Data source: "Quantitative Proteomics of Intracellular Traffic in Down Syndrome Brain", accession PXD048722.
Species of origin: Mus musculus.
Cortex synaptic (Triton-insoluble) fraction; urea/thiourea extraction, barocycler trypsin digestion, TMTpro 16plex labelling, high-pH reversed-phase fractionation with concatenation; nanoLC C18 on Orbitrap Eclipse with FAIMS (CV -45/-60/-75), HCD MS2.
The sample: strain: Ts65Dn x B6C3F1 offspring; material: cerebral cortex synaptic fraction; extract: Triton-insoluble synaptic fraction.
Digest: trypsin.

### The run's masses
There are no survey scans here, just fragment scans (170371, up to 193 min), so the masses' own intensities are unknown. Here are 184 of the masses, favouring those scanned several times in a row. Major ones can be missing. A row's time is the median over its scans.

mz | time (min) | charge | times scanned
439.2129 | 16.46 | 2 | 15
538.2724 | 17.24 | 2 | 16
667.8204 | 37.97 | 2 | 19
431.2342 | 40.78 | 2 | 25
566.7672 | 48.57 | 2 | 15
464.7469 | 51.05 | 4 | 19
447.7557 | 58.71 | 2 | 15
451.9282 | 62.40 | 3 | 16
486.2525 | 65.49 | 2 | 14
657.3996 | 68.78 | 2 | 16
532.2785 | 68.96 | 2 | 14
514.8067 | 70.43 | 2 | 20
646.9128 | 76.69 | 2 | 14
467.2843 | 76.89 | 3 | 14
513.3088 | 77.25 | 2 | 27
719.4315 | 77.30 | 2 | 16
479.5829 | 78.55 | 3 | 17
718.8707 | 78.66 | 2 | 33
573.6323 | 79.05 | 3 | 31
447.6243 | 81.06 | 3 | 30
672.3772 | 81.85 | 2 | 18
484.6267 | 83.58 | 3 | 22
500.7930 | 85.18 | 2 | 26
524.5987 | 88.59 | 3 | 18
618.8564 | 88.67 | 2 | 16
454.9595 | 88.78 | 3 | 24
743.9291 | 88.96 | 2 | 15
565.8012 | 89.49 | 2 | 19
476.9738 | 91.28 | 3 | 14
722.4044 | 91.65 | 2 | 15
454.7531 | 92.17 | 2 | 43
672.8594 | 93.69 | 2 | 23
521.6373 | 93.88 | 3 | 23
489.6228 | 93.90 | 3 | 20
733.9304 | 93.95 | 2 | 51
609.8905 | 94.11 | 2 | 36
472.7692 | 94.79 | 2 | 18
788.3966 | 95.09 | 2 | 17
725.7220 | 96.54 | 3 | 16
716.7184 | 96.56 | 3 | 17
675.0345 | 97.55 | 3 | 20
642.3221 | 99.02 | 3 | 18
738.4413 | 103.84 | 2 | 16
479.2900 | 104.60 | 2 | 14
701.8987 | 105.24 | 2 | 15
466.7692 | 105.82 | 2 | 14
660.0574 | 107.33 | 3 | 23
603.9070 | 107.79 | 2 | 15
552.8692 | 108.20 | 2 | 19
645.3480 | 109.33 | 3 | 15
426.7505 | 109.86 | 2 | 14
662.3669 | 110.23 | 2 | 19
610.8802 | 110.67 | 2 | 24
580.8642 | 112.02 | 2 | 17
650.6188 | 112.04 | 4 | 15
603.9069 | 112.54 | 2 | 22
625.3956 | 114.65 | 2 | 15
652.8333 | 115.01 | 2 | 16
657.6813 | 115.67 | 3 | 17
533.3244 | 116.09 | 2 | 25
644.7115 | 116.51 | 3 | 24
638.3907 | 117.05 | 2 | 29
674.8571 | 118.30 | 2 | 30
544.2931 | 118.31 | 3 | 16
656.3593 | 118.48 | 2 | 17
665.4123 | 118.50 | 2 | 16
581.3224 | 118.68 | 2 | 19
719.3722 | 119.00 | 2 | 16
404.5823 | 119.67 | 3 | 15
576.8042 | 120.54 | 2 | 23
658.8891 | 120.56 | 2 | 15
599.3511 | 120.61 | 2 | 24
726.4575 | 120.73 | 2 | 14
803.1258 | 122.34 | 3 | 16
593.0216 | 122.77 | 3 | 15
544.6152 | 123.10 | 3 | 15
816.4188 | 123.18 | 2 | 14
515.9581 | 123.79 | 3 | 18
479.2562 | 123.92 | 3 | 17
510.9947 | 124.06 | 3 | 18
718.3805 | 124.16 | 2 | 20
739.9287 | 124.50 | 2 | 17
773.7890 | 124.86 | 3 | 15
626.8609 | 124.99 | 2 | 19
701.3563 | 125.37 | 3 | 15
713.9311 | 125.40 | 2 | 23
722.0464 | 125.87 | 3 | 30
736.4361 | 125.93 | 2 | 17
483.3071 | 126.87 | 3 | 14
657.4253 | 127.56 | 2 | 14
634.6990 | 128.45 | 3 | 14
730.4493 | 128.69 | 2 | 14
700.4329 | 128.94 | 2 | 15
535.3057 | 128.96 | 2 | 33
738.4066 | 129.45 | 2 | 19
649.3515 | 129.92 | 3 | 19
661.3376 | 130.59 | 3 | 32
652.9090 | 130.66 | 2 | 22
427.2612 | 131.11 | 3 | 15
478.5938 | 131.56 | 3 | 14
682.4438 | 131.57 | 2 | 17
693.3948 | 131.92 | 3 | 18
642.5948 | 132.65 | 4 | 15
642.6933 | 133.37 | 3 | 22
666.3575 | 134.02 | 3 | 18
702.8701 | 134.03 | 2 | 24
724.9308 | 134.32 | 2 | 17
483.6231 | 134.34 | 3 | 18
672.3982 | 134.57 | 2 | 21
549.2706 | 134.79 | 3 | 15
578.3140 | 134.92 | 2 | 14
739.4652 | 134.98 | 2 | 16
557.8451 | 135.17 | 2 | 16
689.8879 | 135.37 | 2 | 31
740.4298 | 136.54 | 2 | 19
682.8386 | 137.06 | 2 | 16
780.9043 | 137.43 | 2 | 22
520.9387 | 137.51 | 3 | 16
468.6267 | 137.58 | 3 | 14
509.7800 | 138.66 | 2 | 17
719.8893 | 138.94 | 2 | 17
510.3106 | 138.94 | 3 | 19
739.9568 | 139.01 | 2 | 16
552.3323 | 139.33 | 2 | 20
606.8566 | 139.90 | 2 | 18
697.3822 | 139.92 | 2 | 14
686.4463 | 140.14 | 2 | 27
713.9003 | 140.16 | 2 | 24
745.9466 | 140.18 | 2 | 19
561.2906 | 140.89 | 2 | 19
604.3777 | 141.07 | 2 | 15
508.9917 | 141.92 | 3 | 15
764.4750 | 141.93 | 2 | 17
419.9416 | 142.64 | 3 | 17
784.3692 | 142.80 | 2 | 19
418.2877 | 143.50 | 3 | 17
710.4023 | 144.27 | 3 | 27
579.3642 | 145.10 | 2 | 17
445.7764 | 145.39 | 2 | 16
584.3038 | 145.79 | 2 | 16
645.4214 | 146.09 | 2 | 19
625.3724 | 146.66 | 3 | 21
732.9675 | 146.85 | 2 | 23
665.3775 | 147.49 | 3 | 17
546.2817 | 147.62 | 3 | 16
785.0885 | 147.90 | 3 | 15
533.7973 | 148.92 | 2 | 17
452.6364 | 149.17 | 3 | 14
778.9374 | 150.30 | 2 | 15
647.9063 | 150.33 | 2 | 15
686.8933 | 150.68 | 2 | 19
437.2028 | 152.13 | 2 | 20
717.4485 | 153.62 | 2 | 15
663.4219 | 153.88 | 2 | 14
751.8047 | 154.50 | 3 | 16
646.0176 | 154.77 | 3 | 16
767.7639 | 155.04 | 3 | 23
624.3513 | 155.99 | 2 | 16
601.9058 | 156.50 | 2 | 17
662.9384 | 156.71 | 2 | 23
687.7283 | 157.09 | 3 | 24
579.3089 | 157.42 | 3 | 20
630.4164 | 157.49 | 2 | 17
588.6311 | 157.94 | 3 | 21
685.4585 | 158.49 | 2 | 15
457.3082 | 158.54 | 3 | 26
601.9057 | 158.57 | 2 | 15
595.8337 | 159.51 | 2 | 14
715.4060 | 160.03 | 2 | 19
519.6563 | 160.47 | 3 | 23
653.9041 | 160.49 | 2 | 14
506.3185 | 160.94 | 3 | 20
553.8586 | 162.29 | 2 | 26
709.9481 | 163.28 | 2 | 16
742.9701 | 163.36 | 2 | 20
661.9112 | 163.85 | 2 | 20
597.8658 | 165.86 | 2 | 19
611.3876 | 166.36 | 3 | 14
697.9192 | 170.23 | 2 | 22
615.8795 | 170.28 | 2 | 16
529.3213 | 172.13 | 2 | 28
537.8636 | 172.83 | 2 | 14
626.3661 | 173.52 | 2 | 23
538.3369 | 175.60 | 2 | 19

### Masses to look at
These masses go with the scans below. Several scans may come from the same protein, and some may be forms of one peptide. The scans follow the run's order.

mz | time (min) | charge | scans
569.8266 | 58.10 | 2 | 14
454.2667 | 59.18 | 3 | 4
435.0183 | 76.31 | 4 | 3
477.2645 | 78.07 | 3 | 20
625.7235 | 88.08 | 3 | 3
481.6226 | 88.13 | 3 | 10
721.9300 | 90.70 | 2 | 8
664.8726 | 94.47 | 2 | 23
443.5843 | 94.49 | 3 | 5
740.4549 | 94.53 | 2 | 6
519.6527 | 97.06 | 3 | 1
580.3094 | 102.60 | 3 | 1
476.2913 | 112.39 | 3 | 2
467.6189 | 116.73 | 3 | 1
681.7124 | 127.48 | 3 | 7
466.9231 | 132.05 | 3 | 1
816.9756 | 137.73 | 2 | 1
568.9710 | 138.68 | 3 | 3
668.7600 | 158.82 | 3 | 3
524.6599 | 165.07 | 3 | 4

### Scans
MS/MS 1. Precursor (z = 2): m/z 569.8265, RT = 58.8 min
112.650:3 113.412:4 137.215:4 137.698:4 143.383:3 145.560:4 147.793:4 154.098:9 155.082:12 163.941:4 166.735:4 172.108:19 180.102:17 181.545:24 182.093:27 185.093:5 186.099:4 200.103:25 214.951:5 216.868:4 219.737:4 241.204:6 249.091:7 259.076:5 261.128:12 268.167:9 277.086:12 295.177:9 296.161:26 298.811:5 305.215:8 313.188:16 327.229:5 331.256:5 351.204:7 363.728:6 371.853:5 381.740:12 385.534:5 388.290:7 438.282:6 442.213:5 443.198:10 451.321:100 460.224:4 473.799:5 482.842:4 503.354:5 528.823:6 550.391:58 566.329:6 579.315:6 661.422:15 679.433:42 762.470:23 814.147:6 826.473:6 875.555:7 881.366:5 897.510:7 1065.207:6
Leading candidate: QALM(ox)EVK(tmtpro), secure
Ions assigned:
mz,ion
451.321,y1
550.391,y2
679.433,y3
182.093,b2-H2O
296.161,b3-NH3
200.103,b2
762.470,y4-CH4SO
172.108,a2
313.188,b3
661.422,y3-H2O
277.086,internal M(ox)E
261.128,internal LM(ox)
443.198,b4-NH3
295.177,b3-H2O
305.215,cleaved tag
875.555,y5-CH4SO
249.091,internal M(ox)E-CO
826.473,y4
442.213,b4-H2O
259.076,internal M(ox)E-H2O
460.224,b4

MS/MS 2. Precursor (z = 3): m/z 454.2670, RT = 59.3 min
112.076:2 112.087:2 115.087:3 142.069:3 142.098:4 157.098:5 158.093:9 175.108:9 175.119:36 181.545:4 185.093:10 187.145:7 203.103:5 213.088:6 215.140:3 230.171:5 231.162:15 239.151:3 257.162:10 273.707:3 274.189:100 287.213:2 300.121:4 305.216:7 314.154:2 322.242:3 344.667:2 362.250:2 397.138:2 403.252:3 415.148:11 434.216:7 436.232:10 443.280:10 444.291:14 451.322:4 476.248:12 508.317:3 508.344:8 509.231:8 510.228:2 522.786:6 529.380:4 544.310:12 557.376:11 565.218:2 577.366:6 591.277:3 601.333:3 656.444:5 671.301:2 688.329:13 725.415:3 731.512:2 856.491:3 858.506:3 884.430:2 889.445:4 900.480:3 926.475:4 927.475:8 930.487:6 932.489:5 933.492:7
Leading candidate: (tmtpro)-RLVPDSDVR, secure
Ions assigned:
mz,ion
274.189,y2
175.119,y1
231.162,b1++
688.329,y6
476.248,y4
544.310,b7++
415.148,internal PDSD
557.376,b2-NH3
257.162,y2-NH3
443.280,b5++
185.093,internal PD-CO
158.093,y1-NH3
305.216,cleaved tag
213.088,internal PD
656.444,b3-NH3
300.121,internal PDS
591.277,y5
900.480,y8
112.087,immonium R-NH3
671.301,y6-NH3
344.667,y6++

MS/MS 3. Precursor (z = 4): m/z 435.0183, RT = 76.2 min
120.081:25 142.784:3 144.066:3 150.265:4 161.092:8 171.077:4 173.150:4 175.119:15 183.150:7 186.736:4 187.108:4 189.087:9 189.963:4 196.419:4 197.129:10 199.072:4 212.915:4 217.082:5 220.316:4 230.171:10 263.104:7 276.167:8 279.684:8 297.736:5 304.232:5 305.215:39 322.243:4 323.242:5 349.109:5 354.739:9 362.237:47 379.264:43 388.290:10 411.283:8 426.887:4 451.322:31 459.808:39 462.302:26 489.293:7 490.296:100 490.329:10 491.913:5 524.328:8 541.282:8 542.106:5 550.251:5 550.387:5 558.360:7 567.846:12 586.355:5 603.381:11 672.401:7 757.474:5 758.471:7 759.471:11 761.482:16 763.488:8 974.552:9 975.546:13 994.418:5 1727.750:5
Leading candidate: (tmtpro)-GQISEPLK(tmtpro)TR, secure
Ions assigned:
mz,ion
490.296,b2
362.237,b1
305.215,cleaved tag
459.808,y5++
462.302,a2
175.119,y1
567.846,y7++
603.381,b3
354.739,y3++
189.087,internal SE-CO
524.328,y6++
411.283,y4++
276.167,y2
672.401,b4-H2O
586.355,b3-NH3
217.082,internal SE
199.072,internal SE-H2O

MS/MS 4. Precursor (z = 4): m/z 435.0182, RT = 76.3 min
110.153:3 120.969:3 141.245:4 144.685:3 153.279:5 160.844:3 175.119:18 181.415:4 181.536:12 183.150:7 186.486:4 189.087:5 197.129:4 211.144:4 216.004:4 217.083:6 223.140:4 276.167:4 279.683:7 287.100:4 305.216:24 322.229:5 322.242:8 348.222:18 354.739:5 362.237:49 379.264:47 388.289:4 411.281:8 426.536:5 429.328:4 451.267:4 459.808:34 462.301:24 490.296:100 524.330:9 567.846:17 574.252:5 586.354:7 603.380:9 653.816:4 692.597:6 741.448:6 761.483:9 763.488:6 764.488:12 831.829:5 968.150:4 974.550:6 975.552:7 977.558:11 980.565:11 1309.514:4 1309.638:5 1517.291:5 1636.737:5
The same precursor as scan 3 and at about the same time. Shared peaks include scan 3's b3, y1, y2, y3++, y4++, y5++, y6++ and y7++.
Leading candidate: (tmtpro)-GQISEPLK(tmtpro)TR, secure
Ions assigned:
mz,ion
490.296,b2
362.237,b1
459.808,y5++
462.301,a2
305.216,cleaved tag
175.119,y1
567.846,y7++
603.380,b3
524.330,y6++
411.281,y4++
586.354,b3-NH3
183.150,internal PL-CO
217.083,internal SE
189.087,internal SE-CO
354.739,y3++
211.144,internal PL
276.167,y2

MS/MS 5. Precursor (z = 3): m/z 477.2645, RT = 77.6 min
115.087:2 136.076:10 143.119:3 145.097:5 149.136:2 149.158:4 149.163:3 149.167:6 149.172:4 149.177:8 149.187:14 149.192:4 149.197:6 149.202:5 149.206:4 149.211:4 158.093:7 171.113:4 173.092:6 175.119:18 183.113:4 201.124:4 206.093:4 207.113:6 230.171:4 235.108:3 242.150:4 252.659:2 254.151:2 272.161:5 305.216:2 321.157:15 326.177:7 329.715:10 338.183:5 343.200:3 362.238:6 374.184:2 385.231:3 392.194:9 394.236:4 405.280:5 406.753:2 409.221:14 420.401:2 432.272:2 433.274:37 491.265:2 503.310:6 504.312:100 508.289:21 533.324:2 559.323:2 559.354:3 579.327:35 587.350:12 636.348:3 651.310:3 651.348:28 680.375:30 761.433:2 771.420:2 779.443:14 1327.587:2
Leading candidate: (tmtpro)-GAAM(ox)VTAVAYR, secure
Ions assigned:
mz,ion
504.312,b3
433.274,b2
579.327,y5
680.375,y6
651.348,b4
508.289,y4
175.119,y1
321.157,y2-NH3
779.443,y7
409.221,y3
587.350,b4-CH4SO
136.076,immonium Y
392.194,y3-NH3
158.093,y1-NH3
207.113,internal AY-CO
362.238,b1
173.092,internal TA
405.280,a2
272.161,internal VTA
145.097,internal TA-CO
338.183,y2
171.113,internal AV
242.150,internal AVA
183.113,internal VT-H2O
201.124,internal VT
143.119,internal AV-CO
235.108,internal AY
343.200,internal TAVA
491.265,y4-NH3
761.433,y7-H2O
305.216,cleaved tag
254.151,internal VTA-H2O

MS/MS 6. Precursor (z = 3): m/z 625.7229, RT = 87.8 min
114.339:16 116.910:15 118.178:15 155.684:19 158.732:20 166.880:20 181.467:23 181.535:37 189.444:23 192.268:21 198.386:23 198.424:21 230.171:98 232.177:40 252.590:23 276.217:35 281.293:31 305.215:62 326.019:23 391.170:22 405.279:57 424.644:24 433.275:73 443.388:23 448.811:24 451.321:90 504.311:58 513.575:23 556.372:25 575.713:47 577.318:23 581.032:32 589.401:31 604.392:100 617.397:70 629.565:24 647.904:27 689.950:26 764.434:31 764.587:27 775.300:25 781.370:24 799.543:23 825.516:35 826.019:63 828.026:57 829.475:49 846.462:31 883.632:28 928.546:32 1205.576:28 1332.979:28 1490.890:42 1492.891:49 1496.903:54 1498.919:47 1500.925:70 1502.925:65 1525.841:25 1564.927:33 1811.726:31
Leading candidate: (tmtpro)-QALM(ox)EVK(tmtpro)K(tmtpro), secure
Ions assigned:
mz,ion
604.392,precursor-CH4SO+++
451.321,y1
433.275,b1
617.397,b3
305.215,cleaved tag
504.311,b2
405.279,a1
829.475,b5-CH4SO
928.546,b6-CH4SO
589.401,a3
764.434,b4
883.632,y2
556.372,y4++

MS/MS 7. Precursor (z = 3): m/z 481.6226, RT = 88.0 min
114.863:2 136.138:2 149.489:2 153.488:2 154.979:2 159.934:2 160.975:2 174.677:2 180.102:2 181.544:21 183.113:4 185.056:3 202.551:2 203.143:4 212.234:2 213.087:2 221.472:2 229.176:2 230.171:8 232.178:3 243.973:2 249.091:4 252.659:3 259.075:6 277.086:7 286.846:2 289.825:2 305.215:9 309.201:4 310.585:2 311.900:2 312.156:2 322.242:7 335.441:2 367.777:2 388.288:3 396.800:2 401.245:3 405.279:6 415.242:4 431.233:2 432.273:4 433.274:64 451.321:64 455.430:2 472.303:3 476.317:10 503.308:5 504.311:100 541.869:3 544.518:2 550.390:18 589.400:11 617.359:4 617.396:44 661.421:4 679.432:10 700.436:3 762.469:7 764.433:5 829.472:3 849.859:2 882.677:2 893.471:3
Against scan 1, the neutral mass is about 304.21 Da heavier. Shared peaks include scan 1's y1, y2 and y3. Shifted by that mass: scan 1's b2 to 504.311, b3 to 617.396, b4 to 764.433.
Leading candidate: (tmtpro)-QALM(ox)EVK(tmtpro), secure
Ions assigned:
mz,ion
504.311,b2
433.274,b1
451.321,y1
617.396,b3
550.390,y2
589.400,a3
476.317,a2
679.432,y3
305.215,cleaved tag
762.469,y4-CH4SO
277.086,internal M(ox)E
259.075,internal M(ox)E-H2O
405.279,a1
764.433,b4
661.421,y3-H2O
249.091,internal M(ox)E-CO
829.472,b5-CH4SO
700.436,b4-CH4SO
893.471,b5

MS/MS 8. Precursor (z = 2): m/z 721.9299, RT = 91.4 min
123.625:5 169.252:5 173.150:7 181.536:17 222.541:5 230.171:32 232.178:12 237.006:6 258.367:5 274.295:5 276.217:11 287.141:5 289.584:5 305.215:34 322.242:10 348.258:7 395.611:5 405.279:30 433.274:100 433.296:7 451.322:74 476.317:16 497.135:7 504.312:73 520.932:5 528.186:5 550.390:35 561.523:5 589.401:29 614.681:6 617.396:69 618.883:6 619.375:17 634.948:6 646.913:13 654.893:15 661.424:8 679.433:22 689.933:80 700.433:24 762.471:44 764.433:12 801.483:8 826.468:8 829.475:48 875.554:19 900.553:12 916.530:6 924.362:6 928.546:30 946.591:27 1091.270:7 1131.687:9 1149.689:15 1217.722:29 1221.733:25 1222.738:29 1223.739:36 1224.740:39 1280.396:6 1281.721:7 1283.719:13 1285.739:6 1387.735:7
The same neutral mass as scan 7, in a different charge state, but 3 min later. Recurring here: that scan's b1, b2, b3, b4, y1, y2 and y3.
Leading candidate: (tmtpro)-QALM(ox)EVK(tmtpro), secure
Ions assigned:
mz,ion
433.274,b1
689.933,precursor-CH4SO++
451.322,y1
504.312,b2
617.396,b3
829.475,b5-CH4SO
762.471,y4-CH4SO
550.390,y2
305.215,cleaved tag
405.279,a1
928.546,b6-CH4SO
589.401,a3
946.591,y6-CH4SO
700.433,b4-CH4SO
679.433,y3
875.554,y5-CH4SO
476.317,a2
764.433,b4
826.468,y4
661.424,y3-H2O

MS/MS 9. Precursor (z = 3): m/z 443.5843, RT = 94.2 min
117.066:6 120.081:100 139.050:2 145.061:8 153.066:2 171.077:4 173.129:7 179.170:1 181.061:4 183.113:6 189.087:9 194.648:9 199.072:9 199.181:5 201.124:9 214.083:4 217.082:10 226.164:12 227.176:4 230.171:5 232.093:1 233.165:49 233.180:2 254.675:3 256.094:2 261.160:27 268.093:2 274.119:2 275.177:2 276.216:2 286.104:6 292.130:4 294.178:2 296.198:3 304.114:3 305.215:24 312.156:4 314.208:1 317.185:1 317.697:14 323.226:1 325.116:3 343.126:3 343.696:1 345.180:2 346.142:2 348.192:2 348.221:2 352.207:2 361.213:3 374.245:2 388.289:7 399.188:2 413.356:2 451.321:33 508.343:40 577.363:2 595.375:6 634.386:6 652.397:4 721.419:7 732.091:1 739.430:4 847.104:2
Leading candidate: FLLSESGSGK(tmtpro), secure
Ions assigned:
mz,ion
120.081,immonium F
233.165,a2
508.343,y2
451.321,y1
261.160,b2
305.215,cleaved tag
317.697,y4-H2O++
226.164,y1++
217.082,internal SE
201.124,internal LS
189.087,internal SE-CO
199.072,internal SE-H2O
145.061,internal SG
173.129,internal LS-CO
721.419,y5-H2O
286.104,internal SES-H2O
117.066,internal SG-CO
183.113,internal LS-H2O
634.386,y4-H2O
595.375,y3
199.181,internal LL-CO
652.397,y4
227.176,internal LL
214.083,internal SGS-H2O
739.430,y5
304.114,internal SES
361.213,y5-H2O++
296.198,internal LLS-H2O
254.675,y2++
577.363,y3-H2O
374.245,b3
232.093,internal SGS
314.208,internal LLS

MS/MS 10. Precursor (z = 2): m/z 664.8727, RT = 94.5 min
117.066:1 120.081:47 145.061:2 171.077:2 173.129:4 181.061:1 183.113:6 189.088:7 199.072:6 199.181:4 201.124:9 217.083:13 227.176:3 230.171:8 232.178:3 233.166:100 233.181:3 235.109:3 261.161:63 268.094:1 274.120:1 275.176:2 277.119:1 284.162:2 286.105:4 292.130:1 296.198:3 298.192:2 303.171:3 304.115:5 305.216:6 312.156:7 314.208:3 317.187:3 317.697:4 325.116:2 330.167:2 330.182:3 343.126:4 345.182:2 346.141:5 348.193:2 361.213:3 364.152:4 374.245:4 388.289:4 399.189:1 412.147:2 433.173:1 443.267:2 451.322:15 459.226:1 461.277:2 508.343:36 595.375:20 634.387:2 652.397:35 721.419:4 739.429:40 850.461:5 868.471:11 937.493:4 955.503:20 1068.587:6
Same neutral mass as scan 9, at another charge and at about the same time. Shared peaks include scan 9's b2, b3, y1, y2, y3, y4 and y5.
Leading candidate: FLLSESGSGK(tmtpro), secure
Ions assigned:
mz,ion
233.166,a2
261.161,b2
120.081,immonium F
739.429,y5
508.343,y2
652.397,y4
955.503,y7
595.375,y3
451.322,y1
217.083,internal SE
868.471,y6
201.124,internal LS
189.088,internal SE-CO
312.156,internal LSE-H2O
305.216,cleaved tag
1068.587,y8
199.072,internal SE-H2O
183.113,internal LS-H2O
304.115,internal SES
850.461,y6-H2O
721.419,y5-H2O
937.493,y7-H2O
199.181,internal LL-CO
286.105,internal SES-H2O
374.245,b3
173.129,internal LS-CO
227.176,internal LL
296.198,internal LLS-H2O
361.213,y5-H2O++
314.208,internal LLS
330.167,internal LSE
145.061,internal SG
461.277,b4
443.267,b4-H2O
634.387,y4-H2O
117.066,internal SG-CO

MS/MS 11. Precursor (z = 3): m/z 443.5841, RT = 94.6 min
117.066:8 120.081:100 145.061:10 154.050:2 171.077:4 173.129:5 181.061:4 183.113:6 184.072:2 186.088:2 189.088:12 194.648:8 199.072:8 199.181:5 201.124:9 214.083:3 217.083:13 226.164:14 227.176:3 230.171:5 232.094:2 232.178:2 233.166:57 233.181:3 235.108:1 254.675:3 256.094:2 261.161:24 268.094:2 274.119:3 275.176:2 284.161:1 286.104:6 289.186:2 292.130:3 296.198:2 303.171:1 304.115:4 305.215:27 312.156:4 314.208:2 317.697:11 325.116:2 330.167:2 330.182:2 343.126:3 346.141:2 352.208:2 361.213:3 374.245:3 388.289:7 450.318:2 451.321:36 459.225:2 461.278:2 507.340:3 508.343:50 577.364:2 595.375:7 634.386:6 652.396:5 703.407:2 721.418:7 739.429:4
Same neutral mass as scan 10, at another charge and at about the same time. The peaks in common include that scan's b2, b3, b4, y1, y2, y3, y4 and y5.
Leading candidate: FLLSESGSGK(tmtpro), secure
Ions assigned:
mz,ion
120.081,immonium F
233.166,a2
508.343,y2
451.321,y1
305.215,cleaved tag
261.161,b2
226.164,y1++
217.083,internal SE
189.088,internal SE-CO
317.697,y4-H2O++
145.061,internal SG
201.124,internal LS
199.072,internal SE-H2O
117.066,internal SG-CO
721.418,y5-H2O
595.375,y3
183.113,internal LS-H2O
286.104,internal SES-H2O
634.386,y4-H2O
199.181,internal LL-CO
652.396,y4
173.129,internal LS-CO
739.429,y5
312.156,internal LSE-H2O
304.115,internal SES
214.083,internal SGS-H2O
374.245,b3
361.213,y5-H2O++
254.675,y2++
227.176,internal LL
314.208,internal LLS
296.198,internal LLS-H2O
577.364,y3-H2O
289.186,y3-H2O++
232.094,internal SGS
330.167,internal LSE
461.278,b4

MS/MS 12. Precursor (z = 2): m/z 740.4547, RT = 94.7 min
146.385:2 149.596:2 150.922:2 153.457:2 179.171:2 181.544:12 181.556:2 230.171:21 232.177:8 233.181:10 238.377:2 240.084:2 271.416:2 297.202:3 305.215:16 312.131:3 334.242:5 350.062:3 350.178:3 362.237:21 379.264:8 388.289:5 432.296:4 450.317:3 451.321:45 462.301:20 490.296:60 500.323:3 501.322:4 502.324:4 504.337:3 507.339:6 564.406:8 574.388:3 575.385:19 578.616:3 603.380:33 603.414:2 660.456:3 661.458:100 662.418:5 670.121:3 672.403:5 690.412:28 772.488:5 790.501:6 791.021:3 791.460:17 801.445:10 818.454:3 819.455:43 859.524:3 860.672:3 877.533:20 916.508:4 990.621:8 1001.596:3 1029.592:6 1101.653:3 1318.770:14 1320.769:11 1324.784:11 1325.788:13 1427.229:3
Compared with scan 4, this peptide measures about 257.15 Da lighter. Shared peaks include scan 4's b1, b2 and b3.
Leading candidate: (tmtpro)-GQISEPLK(tmtpro), secure
Ions assigned:
mz,ion
661.458,y3
490.296,b2
451.321,y1
819.455,b5
603.380,b3
690.412,b4
362.237,b1
462.301,a2
877.533,y5
575.385,a3
791.460,a5
305.215,cleaved tag
801.445,b5-H2O
564.406,y2
990.621,y6
1029.592,b7
790.501,y4
672.403,b4-H2O
334.242,a1
662.418,a4
772.488,y4-H2O
916.508,b6
1001.596,a7
1101.653,y7-NH3
859.524,y5-H2O

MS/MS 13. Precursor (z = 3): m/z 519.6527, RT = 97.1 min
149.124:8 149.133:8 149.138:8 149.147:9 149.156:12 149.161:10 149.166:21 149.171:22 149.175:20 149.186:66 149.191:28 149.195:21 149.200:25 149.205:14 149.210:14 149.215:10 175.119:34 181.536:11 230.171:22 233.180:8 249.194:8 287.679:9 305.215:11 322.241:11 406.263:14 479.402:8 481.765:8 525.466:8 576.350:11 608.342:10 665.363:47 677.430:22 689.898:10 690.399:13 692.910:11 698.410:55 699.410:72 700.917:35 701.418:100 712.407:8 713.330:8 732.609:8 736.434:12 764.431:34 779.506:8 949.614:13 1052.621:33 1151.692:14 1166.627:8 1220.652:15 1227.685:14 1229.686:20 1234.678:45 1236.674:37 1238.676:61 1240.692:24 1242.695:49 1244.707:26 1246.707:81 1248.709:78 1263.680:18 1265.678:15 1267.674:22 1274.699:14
Leading candidate: (tmtpro)-TVCGVVSK(tmtpro)R, secure
Ions assigned:
mz,ion
665.363,b4
175.119,y1
764.431,b5
1052.621,y7
677.430,y3-NH3
1151.692,y8
406.263,b1
949.614,y6
736.434,a5
305.215,cleaved tag
576.350,y8++
608.342,b3

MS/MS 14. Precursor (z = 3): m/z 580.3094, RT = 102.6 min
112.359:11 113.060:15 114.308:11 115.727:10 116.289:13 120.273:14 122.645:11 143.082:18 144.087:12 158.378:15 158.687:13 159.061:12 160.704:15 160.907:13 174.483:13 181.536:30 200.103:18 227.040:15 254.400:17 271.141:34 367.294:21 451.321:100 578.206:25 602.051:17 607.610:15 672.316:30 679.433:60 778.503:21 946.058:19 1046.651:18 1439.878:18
Leading candidate: AAQLCGAGM(ox)AAVVEK(tmtpro), probable
Ions assigned:
mz,ion
451.321,y1
679.433,y3
271.141,b3
672.316,b8
778.503,y4
200.103,internal AQ
143.082,b2

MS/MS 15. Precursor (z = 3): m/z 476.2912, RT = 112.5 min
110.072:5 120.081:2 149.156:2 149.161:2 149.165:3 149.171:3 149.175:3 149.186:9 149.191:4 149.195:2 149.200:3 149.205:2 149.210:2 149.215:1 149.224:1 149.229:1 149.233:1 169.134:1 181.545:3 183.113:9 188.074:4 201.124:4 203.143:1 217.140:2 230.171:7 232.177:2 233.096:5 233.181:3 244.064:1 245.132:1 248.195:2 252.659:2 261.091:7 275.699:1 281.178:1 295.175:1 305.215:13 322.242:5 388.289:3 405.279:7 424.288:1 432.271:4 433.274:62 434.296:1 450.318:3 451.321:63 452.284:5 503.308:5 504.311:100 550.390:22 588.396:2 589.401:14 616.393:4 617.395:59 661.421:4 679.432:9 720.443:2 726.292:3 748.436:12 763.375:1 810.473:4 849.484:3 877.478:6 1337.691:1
Relative to scan 8, this peptide measures about 15.99 Da lighter. The peaks in common include that scan's b1, b2, b3, y1, y2 and y3. Shifted by that mass: that scan's b4 to 748.436, y4 to 810.473.
Leading candidate: (tmtpro)-QALMEVK(tmtpro), secure
Ions assigned:
mz,ion
504.311,b2
451.321,y1
433.274,b1
617.395,b3
550.390,y2
589.401,a3
305.215,cleaved tag
748.436,b4
679.432,y3
261.091,internal ME
405.279,a1
877.478,b5
233.096,internal ME-CO
810.473,y4
661.421,y3-H2O
849.484,a5
720.443,a4
275.699,y2++
245.132,internal LM
434.296,y1-NH3

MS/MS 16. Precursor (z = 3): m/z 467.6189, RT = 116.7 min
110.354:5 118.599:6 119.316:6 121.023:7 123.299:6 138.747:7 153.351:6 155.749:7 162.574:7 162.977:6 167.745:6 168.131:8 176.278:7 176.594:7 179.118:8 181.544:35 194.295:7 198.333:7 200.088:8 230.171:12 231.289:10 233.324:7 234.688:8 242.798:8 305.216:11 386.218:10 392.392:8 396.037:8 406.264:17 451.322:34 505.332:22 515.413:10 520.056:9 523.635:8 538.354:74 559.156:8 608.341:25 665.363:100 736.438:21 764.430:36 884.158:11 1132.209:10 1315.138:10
Compared with scan 13, the neutral mass is about 156.10 Da lighter. Recurring here: scan 13's b1, b3, b4 and b5.
Leading candidate: (tmtpro)-TVCGVVSK(tmtpro), secure
Ions assigned:
mz,ion
665.363,b4
538.354,y2
764.430,b5
451.322,y1
608.341,b3
505.332,b2
736.438,a5
406.264,b1
305.216,cleaved tag

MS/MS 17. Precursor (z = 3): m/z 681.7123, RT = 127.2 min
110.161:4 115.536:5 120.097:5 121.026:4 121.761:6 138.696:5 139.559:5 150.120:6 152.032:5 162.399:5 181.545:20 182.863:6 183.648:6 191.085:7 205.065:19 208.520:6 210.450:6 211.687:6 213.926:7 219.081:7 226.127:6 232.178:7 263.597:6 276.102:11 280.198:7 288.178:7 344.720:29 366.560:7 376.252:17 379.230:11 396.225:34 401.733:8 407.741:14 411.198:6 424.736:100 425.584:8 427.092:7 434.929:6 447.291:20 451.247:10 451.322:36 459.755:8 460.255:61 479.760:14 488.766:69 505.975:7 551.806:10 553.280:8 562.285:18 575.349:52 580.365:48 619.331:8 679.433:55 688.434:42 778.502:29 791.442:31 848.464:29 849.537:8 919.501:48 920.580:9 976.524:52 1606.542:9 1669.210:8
Relative to scan 14, this peptide measures about 304.21 Da heavier. Shared peaks include scan 14's y1, y3 and y4. Shifted by that mass: that scan's b2 to 447.291, b3 to 575.349, b8 to 976.524.
Leading candidate: (tmtpro)-AAQLCGAGM(ox)AAVVEK(tmtpro), secure
Ions assigned:
mz,ion
679.433,y3
575.349,b3
976.524,b8
919.501,b7
580.365,y2
688.434,b4
451.322,y1
791.442,b5
848.464,b6
778.502,y4
447.291,b2
205.065,internal GM(ox)
376.252,b1
276.102,internal AGM(ox)
920.580,y6
849.537,y5
191.085,internal M(ox)A-CO
219.081,internal M(ox)A

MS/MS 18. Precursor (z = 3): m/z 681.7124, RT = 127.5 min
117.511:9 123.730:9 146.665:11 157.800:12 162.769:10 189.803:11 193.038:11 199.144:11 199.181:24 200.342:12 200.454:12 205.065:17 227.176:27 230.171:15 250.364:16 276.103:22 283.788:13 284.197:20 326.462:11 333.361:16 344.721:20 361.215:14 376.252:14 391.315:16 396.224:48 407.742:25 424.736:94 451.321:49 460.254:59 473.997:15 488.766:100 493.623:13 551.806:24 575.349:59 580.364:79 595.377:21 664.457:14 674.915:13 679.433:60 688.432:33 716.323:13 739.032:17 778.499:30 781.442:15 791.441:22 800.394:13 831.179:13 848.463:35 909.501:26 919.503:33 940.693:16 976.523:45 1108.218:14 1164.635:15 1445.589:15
The same precursor as scan 17 and at about the same time. Shared peaks include that scan's b5, b6, b7, b8, y1, y2, y3 and y4.
Leading candidate: (tmtpro)-AAQLCGAGM(ox)AAVVEK(tmtpro), secure
Ions assigned:
mz,ion
580.364,y2
679.433,y3
575.349,b3
451.321,y1
976.523,b8
848.463,b6
919.503,b7
688.432,b4
778.499,y4
791.441,b5
276.103,internal AGM(ox)
376.252,b1

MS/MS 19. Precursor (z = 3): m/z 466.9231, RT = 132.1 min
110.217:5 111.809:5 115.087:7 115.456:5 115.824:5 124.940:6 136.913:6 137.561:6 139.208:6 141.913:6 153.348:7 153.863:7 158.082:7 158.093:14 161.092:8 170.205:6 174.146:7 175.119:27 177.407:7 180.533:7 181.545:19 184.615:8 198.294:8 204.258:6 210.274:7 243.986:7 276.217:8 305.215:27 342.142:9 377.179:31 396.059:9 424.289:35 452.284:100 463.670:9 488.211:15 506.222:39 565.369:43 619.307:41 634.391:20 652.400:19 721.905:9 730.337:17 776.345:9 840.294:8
Leading candidate: (tmtpro)-FLSQIESDR, secure
Ions assigned:
mz,ion
452.284,b1
565.369,b2
619.307,y5
506.222,y4
424.289,a1
377.179,y3
305.215,cleaved tag
175.119,y1
634.391,b3-H2O
652.400,b3
730.337,y6-NH3
488.211,y4-H2O
158.093,y1-NH3

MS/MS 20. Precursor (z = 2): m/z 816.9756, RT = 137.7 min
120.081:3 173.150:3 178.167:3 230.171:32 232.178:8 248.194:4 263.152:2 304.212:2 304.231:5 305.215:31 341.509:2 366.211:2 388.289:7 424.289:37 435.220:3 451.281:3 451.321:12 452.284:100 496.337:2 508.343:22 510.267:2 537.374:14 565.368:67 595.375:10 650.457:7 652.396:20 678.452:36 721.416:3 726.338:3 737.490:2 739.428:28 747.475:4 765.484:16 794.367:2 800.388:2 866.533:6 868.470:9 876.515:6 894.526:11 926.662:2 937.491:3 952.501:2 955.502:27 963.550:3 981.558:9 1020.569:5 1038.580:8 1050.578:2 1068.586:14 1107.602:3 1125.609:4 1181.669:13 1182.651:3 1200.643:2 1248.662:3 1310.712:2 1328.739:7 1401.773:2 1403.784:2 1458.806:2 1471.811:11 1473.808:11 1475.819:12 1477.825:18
Against scan 9, the neutral mass is about 304.21 Da heavier. The peaks in common include that scan's y1, y2, y3, y4 and y5. Shifted by that mass: scan 9's b2 to 565.368, b3 to 678.452.
Leading candidate: (tmtpro)-FLLSESGSGK(tmtpro), secure
Ions assigned:
mz,ion
452.284,b1
565.368,b2
424.289,a1
678.452,b3
305.215,cleaved tag
739.428,y5
955.502,y7
508.343,y2
652.396,y4
765.484,b4
1068.586,y8
537.374,a2
1181.669,y9
451.321,y1
894.526,b5
595.375,y3
868.470,y6
981.558,b6
1038.580,b7
650.457,a3
866.533,a5
876.515,b5-H2O
1020.569,b7-H2O
747.475,b4-H2O
1125.609,b8
120.081,immonium F
963.550,b6-H2O
721.416,y5-H2O
937.491,y7-H2O
1107.602,b8-H2O
1050.578,y8-H2O
737.490,a4

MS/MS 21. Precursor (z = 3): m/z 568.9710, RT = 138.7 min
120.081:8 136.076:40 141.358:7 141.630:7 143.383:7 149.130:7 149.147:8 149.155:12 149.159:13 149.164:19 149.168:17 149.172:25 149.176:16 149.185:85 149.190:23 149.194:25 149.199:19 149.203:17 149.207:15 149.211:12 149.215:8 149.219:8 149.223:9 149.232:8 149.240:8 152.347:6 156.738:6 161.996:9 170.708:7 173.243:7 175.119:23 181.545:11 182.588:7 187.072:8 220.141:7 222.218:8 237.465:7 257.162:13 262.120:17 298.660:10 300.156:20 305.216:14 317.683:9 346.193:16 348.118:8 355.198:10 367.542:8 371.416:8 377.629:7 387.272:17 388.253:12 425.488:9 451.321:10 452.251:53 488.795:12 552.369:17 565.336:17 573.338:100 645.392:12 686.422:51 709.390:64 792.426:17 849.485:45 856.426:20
Leading candidate: (tmtpro)-M(ox)ISGM(ox)YLGEIVR, secure
Ions assigned:
mz,ion
573.338,y5
709.390,b4
452.251,b1
686.422,y6
849.485,y7
136.076,immonium Y
175.119,y1
856.426,b5
300.156,internal LGE
565.336,b2
387.272,y3
792.426,b5-CH4SO
305.216,cleaved tag
257.162,y2-NH3
645.392,b4-CH4SO

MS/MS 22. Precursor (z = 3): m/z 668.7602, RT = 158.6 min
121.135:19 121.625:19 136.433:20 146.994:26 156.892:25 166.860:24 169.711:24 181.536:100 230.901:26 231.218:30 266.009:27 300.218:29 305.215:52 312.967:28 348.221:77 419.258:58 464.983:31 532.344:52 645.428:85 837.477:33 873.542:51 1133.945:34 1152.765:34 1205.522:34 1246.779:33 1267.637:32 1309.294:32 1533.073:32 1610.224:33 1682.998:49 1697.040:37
Leading candidate: (tmtpro)-NILIDFTK(tmtpro)K(tmtpro), probable
Ions assigned:
mz,ion
645.428,b3
419.258,b1
305.215,cleaved tag
532.344,b2
873.542,b5
1246.779,y5

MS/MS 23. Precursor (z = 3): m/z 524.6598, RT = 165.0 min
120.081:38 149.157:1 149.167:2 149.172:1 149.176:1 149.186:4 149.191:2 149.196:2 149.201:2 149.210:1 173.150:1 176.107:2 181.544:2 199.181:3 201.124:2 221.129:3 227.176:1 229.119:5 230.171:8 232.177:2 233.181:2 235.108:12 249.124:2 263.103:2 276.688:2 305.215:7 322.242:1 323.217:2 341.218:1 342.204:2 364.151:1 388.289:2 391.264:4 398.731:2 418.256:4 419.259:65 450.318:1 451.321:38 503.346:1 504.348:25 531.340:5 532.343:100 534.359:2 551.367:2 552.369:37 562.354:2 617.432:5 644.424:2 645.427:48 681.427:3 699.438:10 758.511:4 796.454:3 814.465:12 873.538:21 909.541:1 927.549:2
Compared with scan 22, the neutral mass is about 432.30 Da lighter. The peaks in common include scan 22's b1, b2, b3 and b5. Shifted by that mass: that scan's y5 to 814.465 (y4 here).
Leading candidate: (tmtpro)-NILIDFTK(tmtpro), secure
Ions assigned:
mz,ion
532.343,b2
419.259,b1
645.427,b3
120.081,immonium F
451.321,y1
552.369,y2
504.348,a2
873.538,b5
235.108,internal DF-CO
814.465,y4
699.438,y3
305.215,cleaved tag
617.432,a3
229.119,internal ID
758.511,b4
391.264,a1
221.129,internal FT-CO
796.454,y4-H2O
681.427,y3-H2O
199.181,internal IL-CO
927.549,y5
534.359,y2-H2O
201.124,internal ID-CO
276.688,y2++
398.731,y4-H2O++
342.204,internal LID
263.103,internal DF
249.124,internal FT
341.218,y3-H2O++
227.176,internal IL
364.151,internal DFT
909.541,y5-H2O

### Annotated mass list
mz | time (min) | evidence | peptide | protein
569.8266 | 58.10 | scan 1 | QALM(ox)EVK(tmtpro) | Hk1
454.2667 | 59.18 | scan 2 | (tmtpro)-RLVPDSDVR | Hk1
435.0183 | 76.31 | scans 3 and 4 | (tmtpro)-GQISEPLK(tmtpro)TR | Hk1
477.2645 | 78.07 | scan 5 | (tmtpro)-GAAM(ox)VTAVAYR | Hk1 (or a close relative)
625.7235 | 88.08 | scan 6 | (tmtpro)-QALM(ox)EVK(tmtpro)K(tmtpro) | Hk1
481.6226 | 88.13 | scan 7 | (tmtpro)-QALM(ox)EVK(tmtpro) | Hk1
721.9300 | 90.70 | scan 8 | (tmtpro)-QALM(ox)EVK(tmtpro) | Hk1
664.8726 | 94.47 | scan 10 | FLLSESGSGK(tmtpro) | Hk1
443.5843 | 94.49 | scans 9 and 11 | FLLSESGSGK(tmtpro) | Hk1
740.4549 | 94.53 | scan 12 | (tmtpro)-GQISEPLK(tmtpro) | Hk1
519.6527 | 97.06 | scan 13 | (tmtpro)-TVCGVVSK(tmtpro)R | Hk1
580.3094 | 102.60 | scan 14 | AAQLCGAGM(ox)AAVVEK(tmtpro) | Hk1
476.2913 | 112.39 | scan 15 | (tmtpro)-QALMEVK(tmtpro) | Hk1
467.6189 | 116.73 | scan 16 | (tmtpro)-TVCGVVSK(tmtpro) | Hk1
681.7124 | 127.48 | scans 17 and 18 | (tmtpro)-AAQLCGAGM(ox)AAVVEK(tmtpro) | Hk1
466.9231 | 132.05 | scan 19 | (tmtpro)-FLSQIESDR | Hk1 (or a close relative)
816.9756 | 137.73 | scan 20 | (tmtpro)-FLLSESGSGK(tmtpro) | Hk1
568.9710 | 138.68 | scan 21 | (tmtpro)-M(ox)ISGM(ox)YLGEIVR | Hk1 (or a close relative)
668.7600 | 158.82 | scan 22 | (tmtpro)-NILIDFTK(tmtpro)K(tmtpro) | Hk1
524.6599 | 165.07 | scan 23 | (tmtpro)-NILIDFTK(tmtpro) | Hk1 (or a close relative)

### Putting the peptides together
- Scans 1, 2, 3, 4, 5, 6, 7, 8, 9, 10, 11, 12, 13, 14, 15, 16, 17, 18, 19, 20, 21, 22 and 23: 14 peptides of Hexokinase-1 (Hk1, P17710). These scans cover residues 489-518, 538-545, 800-820, 826-835, 842-850 and 877-900 of its 974 residues. 4 of the peptides could also come from a close relative.